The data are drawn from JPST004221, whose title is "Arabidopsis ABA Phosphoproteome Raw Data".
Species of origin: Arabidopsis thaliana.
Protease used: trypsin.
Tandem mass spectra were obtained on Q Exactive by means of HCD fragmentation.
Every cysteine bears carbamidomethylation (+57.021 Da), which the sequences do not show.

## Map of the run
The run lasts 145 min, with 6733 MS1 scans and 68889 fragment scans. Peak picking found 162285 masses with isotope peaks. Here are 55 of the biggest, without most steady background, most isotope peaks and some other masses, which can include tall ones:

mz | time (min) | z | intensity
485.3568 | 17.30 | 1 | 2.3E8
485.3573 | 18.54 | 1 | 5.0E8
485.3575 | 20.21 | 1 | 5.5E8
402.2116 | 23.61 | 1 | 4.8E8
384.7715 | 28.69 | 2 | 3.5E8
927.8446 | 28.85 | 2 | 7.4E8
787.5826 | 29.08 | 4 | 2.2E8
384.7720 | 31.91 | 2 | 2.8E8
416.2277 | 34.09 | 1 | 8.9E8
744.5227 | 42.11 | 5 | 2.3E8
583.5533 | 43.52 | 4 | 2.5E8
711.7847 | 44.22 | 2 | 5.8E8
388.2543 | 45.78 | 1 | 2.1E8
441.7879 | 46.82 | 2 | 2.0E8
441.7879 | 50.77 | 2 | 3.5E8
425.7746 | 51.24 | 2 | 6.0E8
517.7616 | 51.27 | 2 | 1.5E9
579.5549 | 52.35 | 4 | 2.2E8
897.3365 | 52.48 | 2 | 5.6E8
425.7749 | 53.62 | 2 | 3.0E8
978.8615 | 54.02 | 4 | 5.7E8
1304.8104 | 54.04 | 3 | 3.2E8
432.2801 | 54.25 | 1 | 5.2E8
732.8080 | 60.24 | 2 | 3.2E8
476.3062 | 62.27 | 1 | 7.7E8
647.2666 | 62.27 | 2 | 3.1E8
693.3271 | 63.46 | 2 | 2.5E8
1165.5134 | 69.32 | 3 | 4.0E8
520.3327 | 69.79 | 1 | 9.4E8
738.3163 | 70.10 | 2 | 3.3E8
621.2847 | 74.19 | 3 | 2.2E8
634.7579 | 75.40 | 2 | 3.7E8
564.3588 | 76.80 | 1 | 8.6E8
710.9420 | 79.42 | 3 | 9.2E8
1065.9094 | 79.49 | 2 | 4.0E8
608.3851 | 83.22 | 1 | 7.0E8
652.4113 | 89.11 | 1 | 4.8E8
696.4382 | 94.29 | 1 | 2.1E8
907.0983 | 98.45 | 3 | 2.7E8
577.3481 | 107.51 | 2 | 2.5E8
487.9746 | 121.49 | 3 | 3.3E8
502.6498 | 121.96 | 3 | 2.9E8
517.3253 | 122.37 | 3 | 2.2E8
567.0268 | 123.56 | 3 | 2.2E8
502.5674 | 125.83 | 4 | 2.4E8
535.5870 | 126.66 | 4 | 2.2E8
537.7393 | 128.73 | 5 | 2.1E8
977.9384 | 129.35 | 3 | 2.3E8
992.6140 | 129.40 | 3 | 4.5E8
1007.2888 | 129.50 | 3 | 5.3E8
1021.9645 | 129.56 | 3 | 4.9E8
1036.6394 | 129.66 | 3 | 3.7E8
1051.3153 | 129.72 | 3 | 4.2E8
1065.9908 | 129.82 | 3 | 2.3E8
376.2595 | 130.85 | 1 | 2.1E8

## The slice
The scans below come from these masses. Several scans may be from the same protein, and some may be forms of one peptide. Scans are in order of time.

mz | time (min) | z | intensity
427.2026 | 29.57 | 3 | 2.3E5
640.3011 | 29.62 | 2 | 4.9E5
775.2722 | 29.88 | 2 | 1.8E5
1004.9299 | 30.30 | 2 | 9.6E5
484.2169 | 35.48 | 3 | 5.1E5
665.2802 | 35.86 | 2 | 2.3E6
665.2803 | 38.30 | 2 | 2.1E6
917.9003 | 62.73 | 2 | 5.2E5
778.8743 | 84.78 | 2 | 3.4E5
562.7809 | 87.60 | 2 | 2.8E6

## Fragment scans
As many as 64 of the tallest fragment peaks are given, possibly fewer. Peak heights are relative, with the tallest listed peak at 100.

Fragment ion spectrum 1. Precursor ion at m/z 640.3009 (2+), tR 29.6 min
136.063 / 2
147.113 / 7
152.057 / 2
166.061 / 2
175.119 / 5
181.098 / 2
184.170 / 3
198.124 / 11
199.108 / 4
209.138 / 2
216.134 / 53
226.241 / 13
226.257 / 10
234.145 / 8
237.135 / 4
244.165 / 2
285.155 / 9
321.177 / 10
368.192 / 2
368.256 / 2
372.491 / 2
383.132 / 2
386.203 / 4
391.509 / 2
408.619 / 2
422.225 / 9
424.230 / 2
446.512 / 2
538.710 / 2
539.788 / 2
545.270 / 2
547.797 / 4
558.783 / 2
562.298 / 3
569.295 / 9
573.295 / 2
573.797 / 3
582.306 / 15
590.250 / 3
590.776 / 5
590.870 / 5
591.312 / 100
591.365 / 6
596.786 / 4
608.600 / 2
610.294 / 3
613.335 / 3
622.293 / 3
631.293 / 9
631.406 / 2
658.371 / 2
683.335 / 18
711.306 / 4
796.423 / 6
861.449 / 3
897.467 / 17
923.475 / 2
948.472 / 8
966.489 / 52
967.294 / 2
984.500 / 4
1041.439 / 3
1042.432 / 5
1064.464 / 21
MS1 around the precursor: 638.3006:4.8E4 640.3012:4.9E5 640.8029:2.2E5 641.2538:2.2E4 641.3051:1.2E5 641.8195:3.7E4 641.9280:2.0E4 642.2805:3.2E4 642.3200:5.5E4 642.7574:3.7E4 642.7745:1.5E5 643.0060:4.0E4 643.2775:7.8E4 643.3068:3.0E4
Match: SKS(ph)TINFTSSK (prob. 0.99)
Peak identities: [(147.113, "y1"), (198.124, "b2-H2O"), (199.108, "b2-NH3"), (216.134, "b2"), (234.145, "y2"), (321.177, "y3"), (383.132, "b3"), (386.203, "b4-H3PO4"), (422.225, "y4"), (547.797, "y10-H3PO4^2"), (569.295, "y5"), (591.312, "precursor-H3PO4^2"), (596.786, "y10^2"), (613.335, "b6-H3PO4"), (631.293, "precursor-H2O^2"), (683.335, "y6"), (711.306, "b6"), (796.423, "y7"), (861.449, "b8-H3PO4"), (897.467, "y8"), (948.472, "b9-H3PO4"), (966.489, "y9-H3PO4"), (1064.464, "y9")]

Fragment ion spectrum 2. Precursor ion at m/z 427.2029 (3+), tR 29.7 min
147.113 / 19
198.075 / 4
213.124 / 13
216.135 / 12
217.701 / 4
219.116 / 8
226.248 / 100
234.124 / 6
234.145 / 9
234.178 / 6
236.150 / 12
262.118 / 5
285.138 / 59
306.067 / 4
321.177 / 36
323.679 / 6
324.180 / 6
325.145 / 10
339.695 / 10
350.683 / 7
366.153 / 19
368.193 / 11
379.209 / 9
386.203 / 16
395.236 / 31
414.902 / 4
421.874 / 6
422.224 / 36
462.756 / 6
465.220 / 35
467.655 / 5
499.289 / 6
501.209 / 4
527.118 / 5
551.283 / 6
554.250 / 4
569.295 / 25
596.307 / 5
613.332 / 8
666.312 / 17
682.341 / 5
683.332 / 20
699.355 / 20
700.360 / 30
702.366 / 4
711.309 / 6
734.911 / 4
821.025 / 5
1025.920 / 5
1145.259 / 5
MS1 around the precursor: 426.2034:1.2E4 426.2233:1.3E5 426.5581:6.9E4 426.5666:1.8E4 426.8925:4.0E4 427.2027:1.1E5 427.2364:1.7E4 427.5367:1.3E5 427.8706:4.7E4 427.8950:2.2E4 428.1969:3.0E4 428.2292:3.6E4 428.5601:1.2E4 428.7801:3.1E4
Match: SKS(ph)TINFTSSK (prob. 0.45); alternatively S(ph)KSTINFTSSK (prob. 0.45); alternatively SKST(ph)INFTSSK (prob. 0.10)
The doubt is over which residue is modified.
Peak identities, assuming the first: [(147.113, "y1"), (216.135, "b2"), (234.145, "y2"), (321.177, "y3"), (386.203, "b4-H3PO4"), (422.224, "y4"), (499.289, "b5-H3PO4"), (551.283, "y5-H2O"), (569.295, "y5"), (613.332, "b6-H3PO4"), (666.312, "y6-NH3"), (683.332, "y6"), (711.309, "b6")]

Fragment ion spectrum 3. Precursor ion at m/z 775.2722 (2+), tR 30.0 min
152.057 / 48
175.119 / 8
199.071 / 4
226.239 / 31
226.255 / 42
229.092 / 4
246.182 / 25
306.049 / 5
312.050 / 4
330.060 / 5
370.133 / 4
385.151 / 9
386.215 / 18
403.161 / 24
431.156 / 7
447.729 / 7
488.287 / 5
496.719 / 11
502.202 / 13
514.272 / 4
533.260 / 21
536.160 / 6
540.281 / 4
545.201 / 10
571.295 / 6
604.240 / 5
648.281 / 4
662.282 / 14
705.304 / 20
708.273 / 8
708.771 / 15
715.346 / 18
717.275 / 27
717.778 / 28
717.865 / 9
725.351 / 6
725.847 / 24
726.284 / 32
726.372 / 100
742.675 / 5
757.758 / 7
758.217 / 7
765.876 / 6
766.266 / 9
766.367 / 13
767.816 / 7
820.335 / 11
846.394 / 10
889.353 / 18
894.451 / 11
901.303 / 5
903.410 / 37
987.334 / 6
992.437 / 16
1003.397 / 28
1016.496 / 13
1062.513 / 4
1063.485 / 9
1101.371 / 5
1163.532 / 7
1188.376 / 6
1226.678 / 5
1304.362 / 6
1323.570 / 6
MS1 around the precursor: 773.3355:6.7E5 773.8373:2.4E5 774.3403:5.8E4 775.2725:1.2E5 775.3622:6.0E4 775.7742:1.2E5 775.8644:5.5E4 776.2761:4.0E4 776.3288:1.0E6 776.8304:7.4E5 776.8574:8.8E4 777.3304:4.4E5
Match: EN(deam)GFNS(ph)DGDGDDVK (prob. 0.90)
Peak identities: [(246.182, "y2"), (431.156, "b4-H2O"), (502.202, "y10-H3PO4^2"), (533.260, "y5"), (545.201, "b5-H2O"), (604.240, "y12-H3PO4^2"), (648.281, "y6"), (705.304, "y7"), (726.284, "precursor-H3PO4^2"), (766.266, "precursor-H2O^2"), (820.335, "y8"), (889.353, "y9-H3PO4"), (987.334, "y9"), (1003.397, "y10-H3PO4"), (1101.371, "y10"), (1304.362, "b12")]

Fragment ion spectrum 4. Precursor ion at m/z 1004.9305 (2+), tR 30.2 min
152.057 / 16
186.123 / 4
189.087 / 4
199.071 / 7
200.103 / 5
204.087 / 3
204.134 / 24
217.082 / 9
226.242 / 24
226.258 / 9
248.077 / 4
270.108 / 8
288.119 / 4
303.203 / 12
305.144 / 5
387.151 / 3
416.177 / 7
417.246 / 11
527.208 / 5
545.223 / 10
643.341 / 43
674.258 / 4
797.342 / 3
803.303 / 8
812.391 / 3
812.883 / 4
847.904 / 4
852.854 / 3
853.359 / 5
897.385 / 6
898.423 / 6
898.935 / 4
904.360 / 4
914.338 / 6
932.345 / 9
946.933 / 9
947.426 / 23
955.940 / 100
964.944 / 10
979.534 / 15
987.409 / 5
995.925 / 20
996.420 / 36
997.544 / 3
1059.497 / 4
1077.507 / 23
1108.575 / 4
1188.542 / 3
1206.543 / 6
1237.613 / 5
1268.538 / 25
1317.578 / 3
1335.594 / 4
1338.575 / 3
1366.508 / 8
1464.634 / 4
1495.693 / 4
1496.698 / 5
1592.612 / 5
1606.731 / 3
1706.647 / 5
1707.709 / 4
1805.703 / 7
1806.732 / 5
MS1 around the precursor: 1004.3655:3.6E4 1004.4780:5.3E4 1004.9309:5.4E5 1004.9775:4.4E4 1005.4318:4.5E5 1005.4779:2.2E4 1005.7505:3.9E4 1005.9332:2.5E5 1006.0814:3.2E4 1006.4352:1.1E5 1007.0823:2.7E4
Match: DTAQEEEEPRT(ph)PENVGK (prob. 0.99)
Peak identities: [(186.123, "y2-H2O"), (189.087, "a2"), (199.071, "b2-H2O"), (200.103, "AQ internal"), (204.134, "y2"), (217.082, "b2"), (270.108, "b3-H2O"), (288.119, "b3"), (303.203, "y3"), (387.151, "QEE internal"), (416.177, "b4"), (417.246, "y4"), (527.208, "b5-H2O"), (545.223, "b5"), (643.341, "y6"), (674.258, "b6"), (797.342, "y13^2"), (803.303, "b7"), (812.391, "y14-H3PO4^2"), (847.904, "y15-H3PO4^2"), (852.854, "y14-NH3^2"), (853.359, "y14-NH3^2 13C"), (898.423, "y16-H3PO4^2"), (914.338, "b8-H2O"), (932.345, "b8"), (955.940, "precursor-H3PO4^2"), (979.534, "y9-H3PO4"), (995.925, "precursor-H2O^2"), (996.420, "precursor-NH3^2"), (1059.497, "y9-H2O"), (1077.507, "y9"), (1108.575, "y10-H3PO4"), (1188.542, "y10-H2O"), (1206.543, "y10"), (1237.613, "y11-H3PO4"), (1268.538, "b11-H3PO4"), (1317.578, "y11-H2O"), (1335.594, "y11"), (1366.508, "b11"), (1464.634, "y12"), (1495.693, "y13-H3PO4"), (1496.698, "y13-H3PO4 13C"), (1592.612, "b13"), (1706.647, "b14"), (1805.703, "b15")]

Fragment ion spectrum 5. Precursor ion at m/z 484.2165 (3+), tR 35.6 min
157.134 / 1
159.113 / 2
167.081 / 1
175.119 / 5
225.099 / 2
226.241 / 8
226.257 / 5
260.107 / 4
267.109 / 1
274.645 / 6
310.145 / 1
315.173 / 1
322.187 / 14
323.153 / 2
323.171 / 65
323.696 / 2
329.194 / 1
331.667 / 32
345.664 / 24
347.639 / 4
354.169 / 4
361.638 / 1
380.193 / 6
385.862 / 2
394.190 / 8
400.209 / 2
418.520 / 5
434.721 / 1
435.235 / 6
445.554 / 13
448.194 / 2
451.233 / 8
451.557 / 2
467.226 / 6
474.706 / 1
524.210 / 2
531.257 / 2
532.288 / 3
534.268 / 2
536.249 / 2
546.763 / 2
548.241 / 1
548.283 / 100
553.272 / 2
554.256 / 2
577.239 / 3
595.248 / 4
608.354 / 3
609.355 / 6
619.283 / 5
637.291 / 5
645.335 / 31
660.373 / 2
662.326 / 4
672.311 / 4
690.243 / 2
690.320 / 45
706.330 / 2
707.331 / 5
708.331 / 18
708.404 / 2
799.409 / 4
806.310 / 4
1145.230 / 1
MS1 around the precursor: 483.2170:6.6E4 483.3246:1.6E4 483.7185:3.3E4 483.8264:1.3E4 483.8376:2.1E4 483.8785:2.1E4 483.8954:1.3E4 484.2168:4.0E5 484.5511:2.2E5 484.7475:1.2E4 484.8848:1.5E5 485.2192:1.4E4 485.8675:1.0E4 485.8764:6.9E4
Match: IEHSST(ph)APPEFR (prob. 0.95)
Peak identities: [(175.119, "y1"), (225.099, "HS internal"), (267.109, "EH internal"), (274.645, "y4^2"), (322.187, "y2"), (323.171, "y5^2"), (380.193, "b3"), (400.209, "y7-H3PO4^2"), (451.233, "y3"), (451.557, "precursor-H3PO4^3"), (467.226, "b4"), (531.257, "y4-NH3"), (536.249, "b5-H2O"), (548.283, "y4"), (554.256, "b5"), (637.291, "b6-H3PO4"), (645.335, "y5"), (708.331, "b7-H3PO4"), (799.409, "y7-H3PO4"), (806.310, "b7")]

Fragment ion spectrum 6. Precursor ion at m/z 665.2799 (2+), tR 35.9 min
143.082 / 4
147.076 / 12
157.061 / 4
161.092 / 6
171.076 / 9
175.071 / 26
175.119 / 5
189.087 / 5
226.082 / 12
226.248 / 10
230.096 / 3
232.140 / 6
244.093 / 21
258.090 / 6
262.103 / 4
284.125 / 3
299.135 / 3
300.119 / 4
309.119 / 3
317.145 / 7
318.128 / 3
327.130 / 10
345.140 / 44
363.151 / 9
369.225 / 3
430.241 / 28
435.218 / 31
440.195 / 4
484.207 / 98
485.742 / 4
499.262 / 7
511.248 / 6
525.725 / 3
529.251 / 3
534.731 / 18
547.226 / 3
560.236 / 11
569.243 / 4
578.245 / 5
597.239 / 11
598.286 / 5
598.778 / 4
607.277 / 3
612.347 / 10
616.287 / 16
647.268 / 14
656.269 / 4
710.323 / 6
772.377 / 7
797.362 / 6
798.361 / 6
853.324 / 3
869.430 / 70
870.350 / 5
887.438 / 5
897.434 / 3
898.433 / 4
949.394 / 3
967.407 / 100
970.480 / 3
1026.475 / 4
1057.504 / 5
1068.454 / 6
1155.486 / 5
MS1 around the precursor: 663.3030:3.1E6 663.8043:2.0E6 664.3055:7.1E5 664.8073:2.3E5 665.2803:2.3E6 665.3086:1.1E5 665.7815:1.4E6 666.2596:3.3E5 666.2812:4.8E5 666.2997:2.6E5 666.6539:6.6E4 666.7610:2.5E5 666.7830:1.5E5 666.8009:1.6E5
Match: SSSTPCLS(ph)PTGR (prob. 0.99)
Peak identities: [(147.076, "a2"), (157.061, "b2-H2O"), (161.092, "ST-CO internal"), (171.076, "ST-H2O internal"), (175.071, "b2"), (175.119, "y1"), (189.087, "ST internal"), (230.096, "PC-CO internal"), (232.140, "y2"), (244.093, "b3-H2O"), (258.090, "PC internal"), (262.103, "b3"), (345.140, "b4-H2O"), (363.151, "b4"), (430.241, "y4"), (435.218, "y8-H3PO4^2"), (484.207, "y8^2"), (485.742, "y9-H3PO4^2"), (499.262, "y5-H3PO4"), (525.725, "y9-H2O^2"), (534.731, "y9^2"), (569.243, "y10-H2O^2"), (578.245, "y10^2"), (597.239, "y5"), (612.347, "y6-H3PO4"), (616.287, "precursor-H3PO4^2"), (656.269, "precursor-H2O^2"), (710.323, "y6"), (772.377, "y7-H3PO4"), (853.324, "y7-NH3"), (869.430, "y8-H3PO4"), (870.350, "y7"), (949.394, "y8-H2O"), (967.407, "y8"), (970.480, "y9-H3PO4"), (1057.504, "y10-H3PO4"), (1068.454, "y9"), (1155.486, "y10")]

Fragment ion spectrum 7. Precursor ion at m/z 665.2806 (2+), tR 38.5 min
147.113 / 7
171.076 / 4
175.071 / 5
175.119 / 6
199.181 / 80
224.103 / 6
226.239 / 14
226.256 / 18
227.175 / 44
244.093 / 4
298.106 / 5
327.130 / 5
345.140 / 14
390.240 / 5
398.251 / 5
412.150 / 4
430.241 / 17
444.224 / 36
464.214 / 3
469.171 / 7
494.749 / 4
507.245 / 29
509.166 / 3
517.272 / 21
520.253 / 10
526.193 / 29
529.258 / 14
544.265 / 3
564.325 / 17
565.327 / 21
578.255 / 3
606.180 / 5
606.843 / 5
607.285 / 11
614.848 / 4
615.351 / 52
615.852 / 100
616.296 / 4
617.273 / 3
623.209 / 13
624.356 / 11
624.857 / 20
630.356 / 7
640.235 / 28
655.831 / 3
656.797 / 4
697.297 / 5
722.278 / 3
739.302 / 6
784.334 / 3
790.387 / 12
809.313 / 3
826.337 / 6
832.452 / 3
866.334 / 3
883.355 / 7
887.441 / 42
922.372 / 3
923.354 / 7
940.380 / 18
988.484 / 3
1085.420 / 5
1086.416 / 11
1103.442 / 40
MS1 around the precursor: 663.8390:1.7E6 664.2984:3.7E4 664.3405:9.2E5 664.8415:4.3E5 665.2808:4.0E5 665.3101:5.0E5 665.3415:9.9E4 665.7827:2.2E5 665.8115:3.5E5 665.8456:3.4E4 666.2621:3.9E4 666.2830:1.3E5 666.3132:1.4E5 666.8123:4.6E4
The same precursor as scan 6, but 3 min later. A modification may sit on another residue here, which would move the fragments between the two sites. Shared peaks include that scan's b2, y1 and y4.
Match: SSS(ph)TPCLSPTGR (prob. 0.95)
Peak identities: [(175.071, "b2"), (175.119, "y1"), (244.093, "b3-H3PO4"), (345.140, "b4-H3PO4"), (430.241, "y4"), (444.224, "y8^2"), (494.749, "y9^2"), (517.272, "y5"), (529.258, "y10-H3PO4^2"), (616.296, "precursor-H3PO4^2"), (630.356, "y6"), (790.387, "y7"), (887.441, "y8"), (988.484, "y9")]

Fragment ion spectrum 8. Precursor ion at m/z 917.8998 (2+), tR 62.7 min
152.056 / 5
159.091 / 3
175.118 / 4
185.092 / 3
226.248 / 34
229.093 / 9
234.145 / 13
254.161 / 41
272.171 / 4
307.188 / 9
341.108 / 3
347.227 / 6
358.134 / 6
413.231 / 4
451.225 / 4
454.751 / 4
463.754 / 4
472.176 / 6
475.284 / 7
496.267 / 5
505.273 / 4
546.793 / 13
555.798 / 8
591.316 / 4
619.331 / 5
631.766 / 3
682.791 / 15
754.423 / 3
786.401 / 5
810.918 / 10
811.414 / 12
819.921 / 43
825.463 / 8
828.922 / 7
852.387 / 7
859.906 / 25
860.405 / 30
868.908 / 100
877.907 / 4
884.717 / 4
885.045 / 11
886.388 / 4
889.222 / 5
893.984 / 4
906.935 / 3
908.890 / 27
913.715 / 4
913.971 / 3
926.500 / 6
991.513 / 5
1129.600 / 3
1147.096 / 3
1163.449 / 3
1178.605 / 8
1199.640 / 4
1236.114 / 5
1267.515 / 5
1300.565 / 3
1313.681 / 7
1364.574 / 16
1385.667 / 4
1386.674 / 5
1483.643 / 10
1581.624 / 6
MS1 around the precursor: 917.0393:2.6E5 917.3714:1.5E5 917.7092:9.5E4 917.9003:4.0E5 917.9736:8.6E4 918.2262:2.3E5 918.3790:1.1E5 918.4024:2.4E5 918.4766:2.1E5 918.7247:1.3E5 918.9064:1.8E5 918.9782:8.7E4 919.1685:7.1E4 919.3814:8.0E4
Match: RPAS(ph)NAS(ph)GSSWVQLSK (prob. 0.60); alternatively RPASNAS(ph)GSS(ph)WVQLSK (prob. 0.05); alternatively RPASNASGS(ph)S(ph)WVQLSK (prob. 0.05); alternatively RPASNAS(ph)GS(ph)SWVQLSK (prob. 0.05)
The doubt is over which residue is modified.
Peak identities, assuming the first: [(159.091, "immonium W"), (234.145, "y2"), (254.161, "b2"), (307.188, "b3-H2O"), (347.227, "y3"), (475.284, "y4"), (631.766, "b12-H3PO4^2"), (868.908, "precursor-H3PO4^2"), (908.890, "precursor-H2O^2"), (991.513, "y9"), (1163.449, "b11-H3PO4"), (1483.643, "y14-H3PO4"), (1581.624, "y14")]
Probable second peptide in the scan: NNENPPDGFM(ox)CPGGWK [z=2] - b2 229.093, b3 358.134, b4 472.176, y11 1267.515, y12 1364.574

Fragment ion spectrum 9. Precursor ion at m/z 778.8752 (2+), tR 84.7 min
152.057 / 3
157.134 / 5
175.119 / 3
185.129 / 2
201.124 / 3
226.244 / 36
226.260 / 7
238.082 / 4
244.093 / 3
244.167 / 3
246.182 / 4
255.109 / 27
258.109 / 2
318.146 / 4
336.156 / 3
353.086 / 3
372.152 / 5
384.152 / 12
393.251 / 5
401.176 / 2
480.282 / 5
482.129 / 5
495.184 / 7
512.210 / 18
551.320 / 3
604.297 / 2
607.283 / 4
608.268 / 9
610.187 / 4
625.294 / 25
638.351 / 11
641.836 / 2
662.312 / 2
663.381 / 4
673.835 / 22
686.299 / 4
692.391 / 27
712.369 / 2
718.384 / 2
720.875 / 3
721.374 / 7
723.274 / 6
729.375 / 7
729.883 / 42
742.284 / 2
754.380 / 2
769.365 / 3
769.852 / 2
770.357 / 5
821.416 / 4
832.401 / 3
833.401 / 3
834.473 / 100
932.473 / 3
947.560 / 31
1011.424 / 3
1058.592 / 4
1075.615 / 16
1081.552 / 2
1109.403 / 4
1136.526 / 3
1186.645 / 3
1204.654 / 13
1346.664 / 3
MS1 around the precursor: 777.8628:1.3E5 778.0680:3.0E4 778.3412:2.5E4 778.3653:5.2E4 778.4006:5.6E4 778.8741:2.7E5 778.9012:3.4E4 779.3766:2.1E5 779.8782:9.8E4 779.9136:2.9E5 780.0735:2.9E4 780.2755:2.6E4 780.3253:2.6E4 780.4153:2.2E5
Match: S(ph)ANEQLPVSASFVK (prob. 0.99)
Peak identities: [(244.093, "NE internal"), (246.182, "y2"), (255.109, "b3-H3PO4"), (258.109, "EQ internal"), (353.086, "b3"), (372.152, "NEQ internal"), (384.152, "b4-H3PO4"), (393.251, "y3"), (480.282, "y4"), (482.129, "b4"), (512.210, "b5-H3PO4"), (551.320, "y5"), (610.187, "b5"), (625.294, "b6-H3PO4"), (638.351, "y6"), (723.274, "b6"), (729.883, "precursor-H3PO4^2"), (770.357, "precursor-NH3^2"), (821.416, "b8-H3PO4"), (834.473, "y8"), (947.560, "y9"), (1058.592, "y10-NH3"), (1075.615, "y10"), (1186.645, "y11-H2O"), (1204.654, "y11")]

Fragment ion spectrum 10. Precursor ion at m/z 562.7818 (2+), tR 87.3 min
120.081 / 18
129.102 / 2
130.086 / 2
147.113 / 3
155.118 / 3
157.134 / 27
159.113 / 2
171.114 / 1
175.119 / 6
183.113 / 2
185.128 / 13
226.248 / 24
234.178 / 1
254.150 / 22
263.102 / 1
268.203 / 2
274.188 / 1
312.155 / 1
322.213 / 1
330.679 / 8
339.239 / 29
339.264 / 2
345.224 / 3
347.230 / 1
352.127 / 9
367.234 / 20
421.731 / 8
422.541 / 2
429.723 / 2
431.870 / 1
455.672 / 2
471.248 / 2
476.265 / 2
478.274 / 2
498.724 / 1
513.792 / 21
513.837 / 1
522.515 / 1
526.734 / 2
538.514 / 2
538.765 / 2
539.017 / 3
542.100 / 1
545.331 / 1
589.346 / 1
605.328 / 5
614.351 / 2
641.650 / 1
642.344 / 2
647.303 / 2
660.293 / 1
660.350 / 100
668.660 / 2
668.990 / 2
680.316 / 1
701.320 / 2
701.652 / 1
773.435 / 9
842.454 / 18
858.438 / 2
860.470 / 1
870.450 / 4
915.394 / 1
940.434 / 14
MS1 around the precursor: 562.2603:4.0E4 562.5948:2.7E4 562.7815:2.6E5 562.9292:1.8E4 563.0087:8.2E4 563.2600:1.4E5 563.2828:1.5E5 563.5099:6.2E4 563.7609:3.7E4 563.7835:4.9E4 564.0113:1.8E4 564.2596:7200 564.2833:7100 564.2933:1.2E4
Match: AIS(ph)LPSMAVR (prob. 0.99)
Peak identities: [(157.134, "a2"), (171.114, "AV internal"), (175.119, "y1"), (185.128, "b2"), (254.150, "b3-H3PO4"), (274.188, "y2"), (330.679, "y6^2"), (345.224, "y3"), (352.127, "b3"), (367.234, "b4-H3PO4"), (421.731, "y8-H3PO4^2"), (476.265, "y4"), (478.274, "y9-H3PO4^2"), (513.792, "precursor-H3PO4^2"), (642.344, "y6-H2O"), (660.350, "y6"), (773.435, "y7"), (842.454, "y8-H3PO4"), (940.434, "y8")]

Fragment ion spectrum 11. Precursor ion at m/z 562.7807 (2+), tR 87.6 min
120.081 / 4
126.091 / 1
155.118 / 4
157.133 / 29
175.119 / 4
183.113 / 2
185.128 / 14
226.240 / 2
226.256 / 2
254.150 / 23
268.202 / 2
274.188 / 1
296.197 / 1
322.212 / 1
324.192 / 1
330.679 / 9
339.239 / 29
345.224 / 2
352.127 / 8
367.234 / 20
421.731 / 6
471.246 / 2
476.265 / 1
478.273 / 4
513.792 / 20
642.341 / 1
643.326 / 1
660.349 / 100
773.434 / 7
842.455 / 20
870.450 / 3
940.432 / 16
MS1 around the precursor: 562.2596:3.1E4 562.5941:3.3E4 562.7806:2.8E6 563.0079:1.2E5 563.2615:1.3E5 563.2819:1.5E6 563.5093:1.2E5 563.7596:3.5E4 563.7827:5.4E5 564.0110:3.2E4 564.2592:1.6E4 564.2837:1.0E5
Same precursor as scan 10 and at about the same time. Recurring here: that scan's y1, y2, y3, y4, y6, y6^2, y7 and y8.
Match: AIS(ph)LPSMAVR (prob. 0.99)
Peak identities: [(157.133, "a2"), (175.119, "y1"), (185.128, "b2"), (254.150, "b3-H3PO4"), (274.188, "y2"), (330.679, "y6^2"), (345.224, "y3"), (352.127, "b3"), (367.234, "b4-H3PO4"), (421.731, "y8-H3PO4^2"), (476.265, "y4"), (478.273, "y9-H3PO4^2"), (513.792, "precursor-H3PO4^2"), (642.341, "y6-H2O"), (643.326, "y6-NH3"), (660.349, "y6"), (773.434, "y7"), (842.455, "y8-H3PO4"), (940.432, "y8")]

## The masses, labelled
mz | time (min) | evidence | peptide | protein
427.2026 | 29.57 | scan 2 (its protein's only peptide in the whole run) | SKS(ph)TINFTSSK (site uncertain) | DNA-3-methyladenine glycosylase I (A0A178VN56) (rests on one peptide)
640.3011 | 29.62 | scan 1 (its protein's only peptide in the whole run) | SKS(ph)TINFTSSK | DNA-3-methyladenine glycosylase I (A0A178VN56) (rests on one peptide)
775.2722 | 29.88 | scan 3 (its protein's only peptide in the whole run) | EN(deam)GFNS(ph)DGDGDDVK | At4g14840 (O23339) (rests on one peptide)
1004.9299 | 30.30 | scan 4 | DTAQEEEEPRT(ph)PENVGK | Uncharacterized protein (A0A178UHX9)
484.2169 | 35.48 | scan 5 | IEHSST(ph)APPEFR | Uncharacterized protein (A0A178UHX9)
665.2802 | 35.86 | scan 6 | SSSTPCLS(ph)PTGR | PI4KG7
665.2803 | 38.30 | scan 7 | SSS(ph)TPCLSPTGR | PI4KG7
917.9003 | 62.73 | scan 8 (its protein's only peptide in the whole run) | RPAS(ph)NAS(ph)GSSWVQLSK (uncertain) | BSD domain-containing protein (A0A654ESF4), if the peptide is right (rests on one peptide)
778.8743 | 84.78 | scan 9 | S(ph)ANEQLPVSASFVK | PI4KG7
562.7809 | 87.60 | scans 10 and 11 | AIS(ph)LPSMAVR | Uncharacterized protein (A0A178UHX9)

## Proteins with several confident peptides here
- Scans 4, 5, 10 and 11: 3 peptides of Uncharacterized protein (At5g25590, A0A178UHX9). These scans cover residues 117-126, 157-173 and 304-315 of its 775 residues.
- Scans 6, 7 and 9: 2 peptides of Phosphatidylinositol 4-kinase gamma 7 (PI4KG7, Q9SI52). These scans cover residues 118-129 and 593-606 of its 650 residues.